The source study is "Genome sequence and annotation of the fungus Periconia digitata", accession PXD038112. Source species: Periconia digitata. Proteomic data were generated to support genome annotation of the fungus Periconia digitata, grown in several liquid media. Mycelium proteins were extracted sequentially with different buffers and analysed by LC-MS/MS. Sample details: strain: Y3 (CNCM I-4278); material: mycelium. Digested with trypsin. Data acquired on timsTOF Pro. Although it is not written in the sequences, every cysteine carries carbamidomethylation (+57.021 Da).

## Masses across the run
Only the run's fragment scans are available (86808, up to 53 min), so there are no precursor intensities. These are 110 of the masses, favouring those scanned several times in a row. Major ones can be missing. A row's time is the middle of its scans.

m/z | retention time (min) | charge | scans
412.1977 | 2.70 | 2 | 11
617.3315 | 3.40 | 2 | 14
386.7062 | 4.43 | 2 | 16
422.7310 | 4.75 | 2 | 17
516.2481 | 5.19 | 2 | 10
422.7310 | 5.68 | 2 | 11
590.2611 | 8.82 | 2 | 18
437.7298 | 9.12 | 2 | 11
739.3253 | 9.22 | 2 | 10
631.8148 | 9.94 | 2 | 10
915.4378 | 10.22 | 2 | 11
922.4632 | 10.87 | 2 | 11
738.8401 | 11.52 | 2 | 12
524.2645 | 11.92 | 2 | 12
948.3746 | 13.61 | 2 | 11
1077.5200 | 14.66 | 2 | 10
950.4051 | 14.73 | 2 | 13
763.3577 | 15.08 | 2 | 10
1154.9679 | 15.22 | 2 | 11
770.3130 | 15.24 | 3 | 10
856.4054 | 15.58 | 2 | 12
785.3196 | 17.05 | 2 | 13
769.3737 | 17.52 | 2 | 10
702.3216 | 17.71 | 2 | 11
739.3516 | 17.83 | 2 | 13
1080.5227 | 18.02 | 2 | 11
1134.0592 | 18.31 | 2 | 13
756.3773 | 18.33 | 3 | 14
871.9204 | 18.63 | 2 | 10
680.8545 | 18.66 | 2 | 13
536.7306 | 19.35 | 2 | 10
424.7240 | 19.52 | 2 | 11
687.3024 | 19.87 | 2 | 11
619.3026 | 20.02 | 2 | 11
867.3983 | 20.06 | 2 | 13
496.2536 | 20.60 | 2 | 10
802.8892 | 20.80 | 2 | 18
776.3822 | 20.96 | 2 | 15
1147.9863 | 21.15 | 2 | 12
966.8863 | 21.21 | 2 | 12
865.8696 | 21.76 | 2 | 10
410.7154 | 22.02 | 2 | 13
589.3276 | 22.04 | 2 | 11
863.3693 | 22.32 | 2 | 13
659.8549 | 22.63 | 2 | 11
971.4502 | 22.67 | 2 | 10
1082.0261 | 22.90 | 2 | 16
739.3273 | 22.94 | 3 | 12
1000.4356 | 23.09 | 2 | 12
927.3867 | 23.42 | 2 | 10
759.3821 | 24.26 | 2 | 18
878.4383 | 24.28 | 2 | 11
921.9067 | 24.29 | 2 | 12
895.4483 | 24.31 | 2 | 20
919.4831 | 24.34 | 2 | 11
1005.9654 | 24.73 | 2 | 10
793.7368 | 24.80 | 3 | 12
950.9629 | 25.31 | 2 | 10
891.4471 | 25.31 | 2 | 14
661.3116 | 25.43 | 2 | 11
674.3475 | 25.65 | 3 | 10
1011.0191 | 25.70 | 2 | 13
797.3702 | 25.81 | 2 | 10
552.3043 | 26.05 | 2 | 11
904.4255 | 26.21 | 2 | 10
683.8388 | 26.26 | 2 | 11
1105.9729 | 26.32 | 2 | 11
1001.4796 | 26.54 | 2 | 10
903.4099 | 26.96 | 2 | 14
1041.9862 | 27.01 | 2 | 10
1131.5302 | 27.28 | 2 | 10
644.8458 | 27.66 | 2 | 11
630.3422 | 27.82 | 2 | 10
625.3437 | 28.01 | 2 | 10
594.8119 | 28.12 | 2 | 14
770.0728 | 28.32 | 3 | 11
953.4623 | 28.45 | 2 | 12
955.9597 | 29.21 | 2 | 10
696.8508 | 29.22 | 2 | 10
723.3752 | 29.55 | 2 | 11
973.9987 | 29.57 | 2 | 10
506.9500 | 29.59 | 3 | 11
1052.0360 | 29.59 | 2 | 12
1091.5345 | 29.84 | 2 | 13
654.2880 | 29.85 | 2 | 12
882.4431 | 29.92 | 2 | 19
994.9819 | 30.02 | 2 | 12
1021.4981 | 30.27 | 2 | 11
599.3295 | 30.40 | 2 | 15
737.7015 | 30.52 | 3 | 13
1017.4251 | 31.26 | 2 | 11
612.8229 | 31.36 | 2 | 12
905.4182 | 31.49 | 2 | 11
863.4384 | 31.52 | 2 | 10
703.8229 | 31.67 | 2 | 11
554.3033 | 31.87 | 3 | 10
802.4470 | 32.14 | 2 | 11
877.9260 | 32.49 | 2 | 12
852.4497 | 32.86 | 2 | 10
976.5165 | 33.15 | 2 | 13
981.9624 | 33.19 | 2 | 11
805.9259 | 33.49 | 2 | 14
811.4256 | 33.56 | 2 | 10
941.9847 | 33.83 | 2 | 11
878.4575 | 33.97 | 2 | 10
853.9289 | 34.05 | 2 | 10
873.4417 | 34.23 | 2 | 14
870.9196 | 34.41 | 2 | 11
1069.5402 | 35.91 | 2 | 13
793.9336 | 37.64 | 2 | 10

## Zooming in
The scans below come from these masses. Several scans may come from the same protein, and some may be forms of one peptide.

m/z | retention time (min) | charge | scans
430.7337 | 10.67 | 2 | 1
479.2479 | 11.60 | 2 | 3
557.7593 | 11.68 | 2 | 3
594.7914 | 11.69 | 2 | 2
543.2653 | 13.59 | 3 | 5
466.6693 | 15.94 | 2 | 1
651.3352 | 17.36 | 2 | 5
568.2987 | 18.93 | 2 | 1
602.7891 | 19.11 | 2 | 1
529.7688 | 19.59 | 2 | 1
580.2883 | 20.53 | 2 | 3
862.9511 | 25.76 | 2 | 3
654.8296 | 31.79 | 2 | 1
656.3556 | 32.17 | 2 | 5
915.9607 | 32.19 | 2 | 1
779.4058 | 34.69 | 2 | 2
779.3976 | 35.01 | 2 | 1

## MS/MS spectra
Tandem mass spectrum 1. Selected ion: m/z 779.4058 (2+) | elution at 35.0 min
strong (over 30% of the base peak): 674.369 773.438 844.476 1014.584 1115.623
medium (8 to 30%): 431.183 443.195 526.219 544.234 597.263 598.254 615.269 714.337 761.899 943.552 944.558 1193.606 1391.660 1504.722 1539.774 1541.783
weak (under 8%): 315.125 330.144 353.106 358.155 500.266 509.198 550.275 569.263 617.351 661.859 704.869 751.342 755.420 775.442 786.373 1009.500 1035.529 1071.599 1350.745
Possible sequences:
  (+42.01)-ASNQTAVAVGLEDLK | 0.99
From: Clavaminate synthase-like protein (PDIGIT_LOCUS12517, A0A9W4UNQ8)
Assigned peaks: 315.125 (b3) | 443.195 (b4) | 526.219 (b5-H2O) | 544.234 (b5) | 597.263 (b6-H2O) | 598.254 (b6-NH3) | 615.269 (b6) | 617.351 (y5) | 674.369 (y6) | 714.337 (b7) | 755.420 (y7-H2O) | 773.438 (y7) | 844.476 (y8) | 943.552 (y9) | 1014.584 (y10) | 1115.623 (y11)

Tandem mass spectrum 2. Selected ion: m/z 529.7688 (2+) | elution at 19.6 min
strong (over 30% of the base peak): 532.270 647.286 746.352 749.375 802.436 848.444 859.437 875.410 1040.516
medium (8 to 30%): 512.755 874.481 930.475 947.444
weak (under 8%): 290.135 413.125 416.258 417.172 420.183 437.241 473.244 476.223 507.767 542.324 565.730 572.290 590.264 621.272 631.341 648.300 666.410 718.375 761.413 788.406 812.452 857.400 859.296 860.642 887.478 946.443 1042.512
Possible sequences:
  QAIVGNWDR | 0.99
From: mitochondrial processing peptidase (PDIGIT_LOCUS12868, A0A9W4UPE9)
Assigned peaks: 476.223 (y3) | 590.264 (y4) | 647.286 (y5) | 746.352 (y6) | 859.437 (y7) | 930.475 (y8)

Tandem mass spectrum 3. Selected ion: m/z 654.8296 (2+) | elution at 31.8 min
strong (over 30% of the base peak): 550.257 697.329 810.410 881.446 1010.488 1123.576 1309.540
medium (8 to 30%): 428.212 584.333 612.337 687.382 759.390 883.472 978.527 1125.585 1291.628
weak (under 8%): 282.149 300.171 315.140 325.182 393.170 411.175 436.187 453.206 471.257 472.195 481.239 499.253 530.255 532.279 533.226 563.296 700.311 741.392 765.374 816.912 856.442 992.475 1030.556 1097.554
Possible sequences:
  GQIEALFPYDR | 0.99
From: mitochondrial processing peptidase (PDIGIT_LOCUS12868, A0A9W4UPE9)
Assigned peaks: 282.149 (b3-NH3) | 428.212 (b4) | 436.187 (y3-NH3) | 453.206 (y3) | 471.257 (a5) | 481.239 (b5-H2O) | 499.253 (b5) | 533.226 (y4-NH3) | 550.257 (y4) | 584.333 (a6) | 612.337 (b6) | 697.329 (y5) | 741.392 (b7-H2O) | 759.390 (b7) | 810.410 (y6) | 856.442 (b8) | 881.446 (y7) | 992.475 (y8-H2O) | 1010.488 (y8) | 1123.576 (y9)

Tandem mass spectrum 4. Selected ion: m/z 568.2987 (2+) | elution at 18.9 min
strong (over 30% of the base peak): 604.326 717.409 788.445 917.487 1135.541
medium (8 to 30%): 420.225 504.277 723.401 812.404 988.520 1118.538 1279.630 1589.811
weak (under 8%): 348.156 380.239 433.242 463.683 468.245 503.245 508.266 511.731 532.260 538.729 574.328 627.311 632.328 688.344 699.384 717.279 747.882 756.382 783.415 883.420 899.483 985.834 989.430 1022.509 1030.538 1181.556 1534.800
Possible sequences:
  FAEALPSATTK | 0.99
From: Uncharacterized protein (PDIGIT_LOCUS7775, A0A9W4UG40)
Assigned peaks: 348.156 (b3) | 604.326 (y6) | 717.409 (y7) | 788.445 (y8) | 899.483 (y9-H2O) | 917.487 (y9) | 988.520 (y10)

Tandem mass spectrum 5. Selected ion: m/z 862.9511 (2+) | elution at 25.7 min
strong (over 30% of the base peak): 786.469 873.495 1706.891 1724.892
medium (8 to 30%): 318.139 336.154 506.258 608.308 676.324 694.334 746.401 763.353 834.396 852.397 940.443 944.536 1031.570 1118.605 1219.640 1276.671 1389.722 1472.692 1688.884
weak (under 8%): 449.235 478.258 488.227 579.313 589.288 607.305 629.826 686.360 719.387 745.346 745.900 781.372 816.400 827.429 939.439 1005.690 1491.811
Possible sequences:
  AYTLGTSSASPSTVALAK | 0.99
From: Translocator protein (PDIGIT_LOCUS2221, A0A9W4U4N5)
Assigned peaks: 318.139 (b3-H2O) | 336.154 (b3) | 449.235 (b4) | 506.258 (b5) | 579.313 (a6) | 589.288 (b6-H2O) | 607.305 (b6) | 629.826 (y14-H2O++) | 676.324 (b7-H2O) | 686.360 (y15-H2O++) | 694.334 (b7) | 745.900 (y16++) | 763.353 (b8-H2O) | 781.372 (b8) | 786.469 (y8) | 827.429 (y17++) | 834.396 (b9-H2O) | 852.397 (b9) | 873.495 (y9) | 939.439 (b10) | 944.536 (y10) | 1031.570 (y11) | 1118.605 (y12) | 1219.640 (y13) | 1276.671 (y14) | 1724.892 (precursor)

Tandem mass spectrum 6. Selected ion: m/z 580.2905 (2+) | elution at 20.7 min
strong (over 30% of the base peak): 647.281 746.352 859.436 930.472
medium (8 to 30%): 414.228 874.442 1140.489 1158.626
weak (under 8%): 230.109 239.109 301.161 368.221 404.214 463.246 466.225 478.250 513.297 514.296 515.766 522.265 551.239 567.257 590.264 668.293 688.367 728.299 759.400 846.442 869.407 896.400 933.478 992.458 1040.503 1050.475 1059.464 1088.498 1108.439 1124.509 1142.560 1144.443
Compared with scan 2, this peptide measures about 101.04 Da heavier. Shared peaks include scan 2's y4, y5, y6, y7 and y8.
Possible sequences:
  TQAIVGNWDR | 0.99
From: mitochondrial processing peptidase (PDIGIT_LOCUS12868, A0A9W4UPE9)
Assigned peaks: 230.109 (b2) | 414.228 (b4) | 513.297 (b5) | 590.264 (y4) | 647.281 (y5) | 746.352 (y6) | 859.436 (y7) | 930.472 (y8) | 1040.503 (y9-H2O)

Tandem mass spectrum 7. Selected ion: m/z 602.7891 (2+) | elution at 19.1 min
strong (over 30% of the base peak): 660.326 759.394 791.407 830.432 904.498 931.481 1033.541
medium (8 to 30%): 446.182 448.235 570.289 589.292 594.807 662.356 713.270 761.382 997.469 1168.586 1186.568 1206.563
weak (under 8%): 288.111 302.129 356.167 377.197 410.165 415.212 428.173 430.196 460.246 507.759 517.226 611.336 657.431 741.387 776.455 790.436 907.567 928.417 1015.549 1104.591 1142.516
Possible sequences:
  DGTTAVAEDIGR | 0.99
From: mitochondrial processing peptidase (PDIGIT_LOCUS12868, A0A9W4UPE9)
Assigned peaks: 428.173 (b5-H2O) | 446.182 (b5) | 460.246 (y4) | 507.759 (y10-H2O++) | 589.292 (y5) | 660.326 (y6) | 741.387 (y7-H2O) | 759.394 (y7) | 830.432 (y8) | 931.481 (y9)

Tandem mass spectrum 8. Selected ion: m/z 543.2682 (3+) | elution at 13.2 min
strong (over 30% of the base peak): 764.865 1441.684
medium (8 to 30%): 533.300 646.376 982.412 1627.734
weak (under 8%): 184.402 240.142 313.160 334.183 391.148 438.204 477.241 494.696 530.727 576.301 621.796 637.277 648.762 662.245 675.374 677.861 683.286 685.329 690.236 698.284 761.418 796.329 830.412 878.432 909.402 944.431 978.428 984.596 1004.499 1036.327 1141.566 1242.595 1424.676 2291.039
Possible sequences:
  VSAQTHQDDISLGTR | 0.99
From: Uncharacterized protein (PDIGIT_LOCUS7775, A0A9W4UG40)
Assigned peaks: 438.204 (internal AQTH) | 533.300 (y5) | 621.796 (y11++) | 646.376 (y6) | 761.418 (y7) | 764.865 (y14++) | 982.412 (b9) | 1004.499 (y9) | 1141.566 (y10) | 1242.595 (y11) | 1424.676 (y13-NH3) | 1441.684 (y13)

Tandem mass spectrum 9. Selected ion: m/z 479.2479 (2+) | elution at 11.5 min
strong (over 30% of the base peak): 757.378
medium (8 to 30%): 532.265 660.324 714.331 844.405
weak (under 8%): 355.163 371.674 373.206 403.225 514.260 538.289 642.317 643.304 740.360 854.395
Possible sequences:
  LSPQEVER | 0.99
From: mitochondrial processing peptidase (PDIGIT_LOCUS12868, A0A9W4UPE9)
Assigned peaks: 403.225 (y3) | 514.260 (y4-H2O) | 532.265 (y4) | 642.317 (y5-H2O) | 660.324 (y5) | 757.378 (y6) | 844.405 (y7)

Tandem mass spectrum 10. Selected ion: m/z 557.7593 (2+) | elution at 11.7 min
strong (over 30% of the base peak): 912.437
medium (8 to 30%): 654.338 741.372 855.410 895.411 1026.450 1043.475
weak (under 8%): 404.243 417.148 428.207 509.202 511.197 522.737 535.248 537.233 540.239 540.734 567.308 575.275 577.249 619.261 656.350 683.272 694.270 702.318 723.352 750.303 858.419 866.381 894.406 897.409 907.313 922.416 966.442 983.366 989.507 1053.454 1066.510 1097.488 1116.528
Possible sequences:
  AMGNSSYLGSK | 0.99
From: mitochondrial processing peptidase (PDIGIT_LOCUS12868, A0A9W4UPE9)
Assigned peaks: 404.243 (y4) | 428.207 (y8++) | 567.308 (y5) | 654.338 (y6) | 723.352 (y7-H2O) | 741.372 (y7) | 855.410 (y8) | 894.406 (y9-H2O) | 895.411 (y9-NH3) | 912.437 (y9) | 1026.450 (y10-NH3) | 1043.475 (y10)

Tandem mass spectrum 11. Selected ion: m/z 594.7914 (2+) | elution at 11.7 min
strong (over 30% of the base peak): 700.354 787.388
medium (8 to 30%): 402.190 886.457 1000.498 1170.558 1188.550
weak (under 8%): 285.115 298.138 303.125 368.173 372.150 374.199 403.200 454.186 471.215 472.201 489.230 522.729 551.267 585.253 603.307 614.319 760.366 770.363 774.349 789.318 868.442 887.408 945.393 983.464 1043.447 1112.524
Possible sequences:
  STNVSPAEVER | 0.99
From: mitochondrial processing peptidase (PDIGIT_LOCUS12868, A0A9W4UPE9)
Assigned peaks: 285.115 (b3-H2O) | 298.138 (internal PAE) | 303.125 (b3) | 374.199 (a4) | 402.190 (b4) | 471.215 (b5-H2O) | 472.201 (b5-NH3) | 489.230 (b5) | 551.267 (y10++) | 603.307 (y5) | 700.354 (y6) | 770.363 (y7-NH3) | 787.388 (y7) | 868.442 (y8-H2O) | 886.457 (y8) | 983.464 (y9-NH3) | 1000.498 (y9)

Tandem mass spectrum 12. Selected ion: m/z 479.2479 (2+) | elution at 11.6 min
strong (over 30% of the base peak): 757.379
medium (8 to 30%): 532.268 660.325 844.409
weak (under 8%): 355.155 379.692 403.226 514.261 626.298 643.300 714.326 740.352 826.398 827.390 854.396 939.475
The same precursor as scan 9 and at about the same time. Shared peaks include scan 9's y3, y4, y5, y6 and y7.
Possible sequences:
  LSPQEVER | 0.99
From: mitochondrial processing peptidase (PDIGIT_LOCUS12868, A0A9W4UPE9)
Assigned peaks: 403.226 (y3) | 514.261 (y4-H2O) | 532.268 (y4) | 643.300 (y5-NH3) | 660.325 (y5) | 740.352 (y6-NH3) | 757.379 (y6) | 826.398 (y7-H2O) | 827.390 (y7-NH3) | 844.409 (y7)

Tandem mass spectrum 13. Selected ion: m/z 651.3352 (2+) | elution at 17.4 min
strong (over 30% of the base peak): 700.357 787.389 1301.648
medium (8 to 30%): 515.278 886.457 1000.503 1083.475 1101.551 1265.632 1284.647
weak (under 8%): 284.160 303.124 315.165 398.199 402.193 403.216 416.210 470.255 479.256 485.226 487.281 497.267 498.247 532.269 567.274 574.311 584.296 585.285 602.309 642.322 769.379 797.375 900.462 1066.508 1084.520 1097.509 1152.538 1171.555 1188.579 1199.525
Compared with scan 11, this peptide measures about 113.09 Da heavier. The peaks in common include that scan's y6, y7, y8 and y9. Moved by the same mass: scan 11's b3 to 416.210 (b4 here), b4 to 515.278 (b5 here), b5 to 602.309 (b6 here).
Possible sequences:
  LSTNVSPAEVER | 0.99
From: mitochondrial processing peptidase (PDIGIT_LOCUS12868, A0A9W4UPE9)
Assigned peaks: 284.160 (b3-H2O) | 315.165 (internal TNV) | 398.199 (b4-H2O) | 402.193 (internal STNV) | 416.210 (b4) | 487.281 (a5) | 497.267 (b5-H2O) | 498.247 (b5-NH3) | 515.278 (b5) | 532.269 (y4) | 584.296 (b6-H2O) | 585.285 (b6-NH3) | 602.309 (b6) | 642.322 (precursor-H2O++) | 700.357 (y6) | 769.379 (y7-H2O) | 787.389 (y7) | 886.457 (y8) | 1000.503 (y9) | 1084.520 (y10-NH3) | 1101.551 (y10) | 1171.555 (y11-NH3) | 1188.579 (y11)

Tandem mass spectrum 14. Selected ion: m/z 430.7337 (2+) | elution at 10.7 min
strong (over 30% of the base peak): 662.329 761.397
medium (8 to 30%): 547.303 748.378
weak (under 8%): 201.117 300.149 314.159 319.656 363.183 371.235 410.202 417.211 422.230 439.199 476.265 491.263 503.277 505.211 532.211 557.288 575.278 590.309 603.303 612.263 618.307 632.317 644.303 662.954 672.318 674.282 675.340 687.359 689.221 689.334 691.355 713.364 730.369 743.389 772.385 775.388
Possible sequences:
  VVDAISEK | 0.99
From: mitochondrial processing peptidase (PDIGIT_LOCUS12868, A0A9W4UPE9)
Assigned peaks: 363.183 (y3) | 476.265 (y4) | 547.303 (y5) | 662.329 (y6) | 743.389 (y7-H2O) | 761.397 (y7)

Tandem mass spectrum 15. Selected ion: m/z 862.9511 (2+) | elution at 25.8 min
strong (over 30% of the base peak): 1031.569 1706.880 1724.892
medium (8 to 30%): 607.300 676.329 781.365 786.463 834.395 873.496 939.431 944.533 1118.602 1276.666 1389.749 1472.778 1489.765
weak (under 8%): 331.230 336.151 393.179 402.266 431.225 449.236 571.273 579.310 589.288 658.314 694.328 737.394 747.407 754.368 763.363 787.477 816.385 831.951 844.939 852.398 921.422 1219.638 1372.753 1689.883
The same precursor as scan 5 and at about the same time. The peaks in common include that scan's b10, y8, y9, y10, y11, y12, y13 and y14.
Possible sequences:
  AYTLGTSSASPSTVALAK | 0.99
From: Translocator protein (PDIGIT_LOCUS2221, A0A9W4U4N5)
Assigned peaks: 331.230 (y3) | 336.151 (b3) | 402.266 (y4) | 431.225 (b4-H2O) | 449.236 (b4) | 579.310 (a6) | 589.288 (b6-H2O) | 607.300 (b6) | 676.329 (b7-H2O) | 694.328 (b7) | 737.394 (y16-NH3++) | 763.363 (b8-H2O) | 781.365 (b8) | 786.463 (y8) | 834.395 (b9-H2O) | 852.398 (b9) | 873.496 (y9) | 921.422 (b10-H2O) | 939.431 (b10) | 944.533 (y10) | 1031.569 (y11) | 1118.602 (y12) | 1219.638 (y13) | 1276.666 (y14) | 1389.749 (y15) | 1472.778 (y16-H2O) | 1724.892 (precursor)

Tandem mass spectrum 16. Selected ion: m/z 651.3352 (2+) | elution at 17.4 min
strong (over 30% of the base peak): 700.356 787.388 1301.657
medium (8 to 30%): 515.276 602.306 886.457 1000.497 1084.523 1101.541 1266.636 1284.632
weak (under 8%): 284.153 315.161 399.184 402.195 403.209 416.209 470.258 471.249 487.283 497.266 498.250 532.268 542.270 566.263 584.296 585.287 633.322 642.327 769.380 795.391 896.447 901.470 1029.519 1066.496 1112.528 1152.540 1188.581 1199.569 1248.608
Same precursor as scan 13 and at about the same time. Shared peaks include that scan's b6, y4, y6, y7, y8, y9, y10 and y11.
Possible sequences:
  LSTNVSPAEVER | 0.99
From: mitochondrial processing peptidase (PDIGIT_LOCUS12868, A0A9W4UPE9)
Assigned peaks: 284.153 (b3-H2O) | 315.161 (internal TNV) | 399.184 (b4-NH3) | 402.195 (internal STNV) | 416.209 (b4) | 487.283 (a5) | 497.266 (b5-H2O) | 498.250 (b5-NH3) | 515.276 (b5) | 532.268 (y4) | 542.270 (y10-H2O++) | 584.296 (b6-H2O) | 585.287 (b6-NH3) | 602.306 (b6) | 642.327 (precursor-H2O++) | 700.356 (y6) | 769.380 (y7-H2O) | 787.388 (y7) | 886.457 (y8) | 1000.497 (y9) | 1084.523 (y10-NH3) | 1101.541 (y10) | 1188.581 (y11) | 1301.657 (precursor)

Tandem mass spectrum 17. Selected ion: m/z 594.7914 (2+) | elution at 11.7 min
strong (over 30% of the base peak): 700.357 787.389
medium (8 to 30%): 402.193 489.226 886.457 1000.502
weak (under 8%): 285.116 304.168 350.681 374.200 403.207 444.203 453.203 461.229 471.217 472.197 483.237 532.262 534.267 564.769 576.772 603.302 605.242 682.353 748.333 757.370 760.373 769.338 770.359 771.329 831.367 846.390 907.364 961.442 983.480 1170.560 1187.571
Same precursor as scan 11 and at about the same time. The peaks in common include that scan's b4, b5, y5, y6, y7, y8 and y9.
Possible sequences:
  STNVSPAEVER | 0.99
From: mitochondrial processing peptidase (PDIGIT_LOCUS12868, A0A9W4UPE9)
Assigned peaks: 285.116 (b3-H2O) | 350.681 (y6++) | 374.200 (a4) | 402.193 (b4) | 461.229 (a5) | 471.217 (b5-H2O) | 472.197 (b5-NH3) | 489.226 (b5) | 532.262 (y4) | 603.302 (y5) | 682.353 (y6-H2O) | 700.357 (y6) | 769.338 (b8-NH3) | 770.359 (y7-NH3) | 787.389 (y7) | 886.457 (y8) | 983.480 (y9-NH3) | 1000.502 (y9)

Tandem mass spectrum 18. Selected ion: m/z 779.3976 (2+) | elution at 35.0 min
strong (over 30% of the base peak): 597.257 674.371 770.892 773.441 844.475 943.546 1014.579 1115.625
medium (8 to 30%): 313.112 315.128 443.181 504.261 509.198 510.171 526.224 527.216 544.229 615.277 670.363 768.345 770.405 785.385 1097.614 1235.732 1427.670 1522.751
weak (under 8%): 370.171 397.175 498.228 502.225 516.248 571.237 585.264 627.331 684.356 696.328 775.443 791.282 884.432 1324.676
Same precursor as scan 1 and at about the same time. Shared peaks include that scan's b5, b6, y6, y7, y8, y9, y10 and y11.
Possible sequences:
  (+42.01)-ASNQTAVAVGLEDLK | 0.99
From: Clavaminate synthase-like protein (PDIGIT_LOCUS12517, A0A9W4UNQ8)
Assigned peaks: 315.128 (b3) | 443.181 (b4) | 504.261 (y4) | 526.224 (b5-H2O) | 527.216 (b5-NH3) | 544.229 (b5) | 597.257 (b6-H2O) | 615.277 (b6) | 670.363 (y13-H2O++) | 674.371 (y6) | 696.328 (b7-H2O) | 768.345 (b8-NH3) | 770.405 (precursor-H2O++) | 770.892 (precursor-NH3++) | 773.441 (y7) | 785.385 (b8) | 844.475 (y8) | 884.432 (b9) | 943.546 (y9) | 1014.579 (y10) | 1097.614 (y11-H2O) | 1115.625 (y11)

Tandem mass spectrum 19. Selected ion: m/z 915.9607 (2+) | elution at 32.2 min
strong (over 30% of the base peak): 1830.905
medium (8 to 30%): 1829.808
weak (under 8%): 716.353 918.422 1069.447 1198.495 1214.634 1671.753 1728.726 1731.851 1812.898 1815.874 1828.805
Possible sequences:
  VPTGFDVGEIETPVSQR | 0.60
  anything else | 0.40
From: Uncharacterized protein (PDIGIT_LOCUS7775, A0A9W4UG40), if the peptide is right
Assigned peaks: 716.353 (b7) | 1214.634 (y11) | 1731.851 (y16)

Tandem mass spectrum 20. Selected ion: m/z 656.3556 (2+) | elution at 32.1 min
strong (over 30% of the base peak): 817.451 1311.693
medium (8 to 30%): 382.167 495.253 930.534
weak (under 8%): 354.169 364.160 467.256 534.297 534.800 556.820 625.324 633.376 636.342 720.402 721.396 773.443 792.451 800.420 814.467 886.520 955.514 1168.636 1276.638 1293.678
Possible sequences:
  (+42.01)-TTHIPSLTFPR | 0.99
From: Translocator protein (PDIGIT_LOCUS2221, A0A9W4U4N5)
Assigned peaks: 354.169 (a3) | 364.160 (b3-H2O) | 382.167 (b3) | 467.256 (a4) | 495.253 (b4) | 534.297 (y9++) | 633.376 (y5) | 720.402 (y6) | 800.420 (y7-NH3) | 817.451 (y7) | 930.534 (y8) | 1168.636 (y10) | 1311.693 (precursor)

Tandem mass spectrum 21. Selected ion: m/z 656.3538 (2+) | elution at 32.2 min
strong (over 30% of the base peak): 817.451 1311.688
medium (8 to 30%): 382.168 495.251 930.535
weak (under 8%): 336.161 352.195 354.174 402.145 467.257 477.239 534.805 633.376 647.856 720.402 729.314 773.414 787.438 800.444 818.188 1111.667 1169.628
The same precursor as scan 20 and at about the same time. Recurring here: that scan's b3, b4, y5, y6, y7 and y8.
Possible sequences:
  (+42.01)-TTHIPSLTFPR | 0.90
From: Translocator protein (PDIGIT_LOCUS2221, A0A9W4U4N5)
Assigned peaks: 352.195 (y6-NH3++) | 354.174 (a3) | 382.168 (b3) | 467.257 (a4) | 477.239 (b4-H2O) | 495.251 (b4) | 633.376 (y5) | 720.402 (y6) | 800.444 (y7-NH3) | 817.451 (y7) | 930.535 (y8)

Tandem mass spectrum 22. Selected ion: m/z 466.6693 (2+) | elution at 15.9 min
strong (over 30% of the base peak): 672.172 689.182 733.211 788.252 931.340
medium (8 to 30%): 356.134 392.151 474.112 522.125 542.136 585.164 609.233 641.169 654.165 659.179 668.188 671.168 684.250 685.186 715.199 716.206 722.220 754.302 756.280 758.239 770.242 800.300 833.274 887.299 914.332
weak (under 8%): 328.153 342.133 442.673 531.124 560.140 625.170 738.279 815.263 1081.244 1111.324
Possible sequences: no confident match

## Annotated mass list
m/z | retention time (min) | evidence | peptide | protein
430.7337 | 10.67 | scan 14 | VVDAISEK | mitochondrial processing peptidase (A0A9W4UPE9)
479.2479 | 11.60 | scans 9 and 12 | LSPQEVER | mitochondrial processing peptidase (A0A9W4UPE9)
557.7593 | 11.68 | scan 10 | AMGNSSYLGSK | mitochondrial processing peptidase (A0A9W4UPE9)
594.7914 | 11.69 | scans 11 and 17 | STNVSPAEVER | mitochondrial processing peptidase (A0A9W4UPE9)
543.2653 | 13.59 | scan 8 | VSAQTHQDDISLGTR | Uncharacterized protein (A0A9W4UG40)
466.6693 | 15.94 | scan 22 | not assigned | -
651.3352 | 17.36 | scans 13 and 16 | LSTNVSPAEVER | mitochondrial processing peptidase (A0A9W4UPE9)
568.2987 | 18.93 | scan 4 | FAEALPSATTK | Uncharacterized protein (A0A9W4UG40)
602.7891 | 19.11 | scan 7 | DGTTAVAEDIGR | mitochondrial processing peptidase (A0A9W4UPE9)
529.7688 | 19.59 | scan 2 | QAIVGNWDR | mitochondrial processing peptidase (A0A9W4UPE9)
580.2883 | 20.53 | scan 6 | TQAIVGNWDR | mitochondrial processing peptidase (A0A9W4UPE9)
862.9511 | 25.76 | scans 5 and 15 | AYTLGTSSASPSTVALAK | Translocator protein (A0A9W4U4N5)
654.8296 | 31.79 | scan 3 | GQIEALFPYDR | mitochondrial processing peptidase (A0A9W4UPE9)
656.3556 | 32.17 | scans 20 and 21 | (+42.01)-TTHIPSLTFPR | Translocator protein (A0A9W4U4N5)
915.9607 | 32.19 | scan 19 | VPTGFDVGEIETPVSQR (uncertain) | Uncharacterized protein (A0A9W4UG40), if the peptide is right
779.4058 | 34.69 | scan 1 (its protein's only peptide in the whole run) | (+42.01)-ASNQTAVAVGLEDLK | Clavaminate synthase-like protein (A0A9W4UNQ8) (rests on one peptide)
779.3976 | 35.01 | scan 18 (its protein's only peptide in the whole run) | (+42.01)-ASNQTAVAVGLEDLK | Clavaminate synthase-like protein (A0A9W4UNQ8) (rests on one peptide)

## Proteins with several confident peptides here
- Scans 2, 3, 6, 7, 9, 10, 11, 12, 13, 14, 16 and 17: 9 peptides of mitochondrial processing peptidase (PDIGIT_LOCUS12868, A0A9W4UPE9). These scans cover residues 310-330, 383-394, 408-419, 428-443 and 464-474 of its 484 residues.
- Scans 4 and 8: 2 peptides of Uncharacterized protein (PDIGIT_LOCUS7775, A0A9W4UG40). These scans cover residues 156-170 and 1359-1369 of its 1378 residues. Scan 19 may belong here too.
- Scans 5, 15, 20 and 21: 2 peptides of Translocator protein (PDIGIT_LOCUS2221, A0A9W4U4N5). These scans cover residues 2-12 and 78-95 of its 189 residues.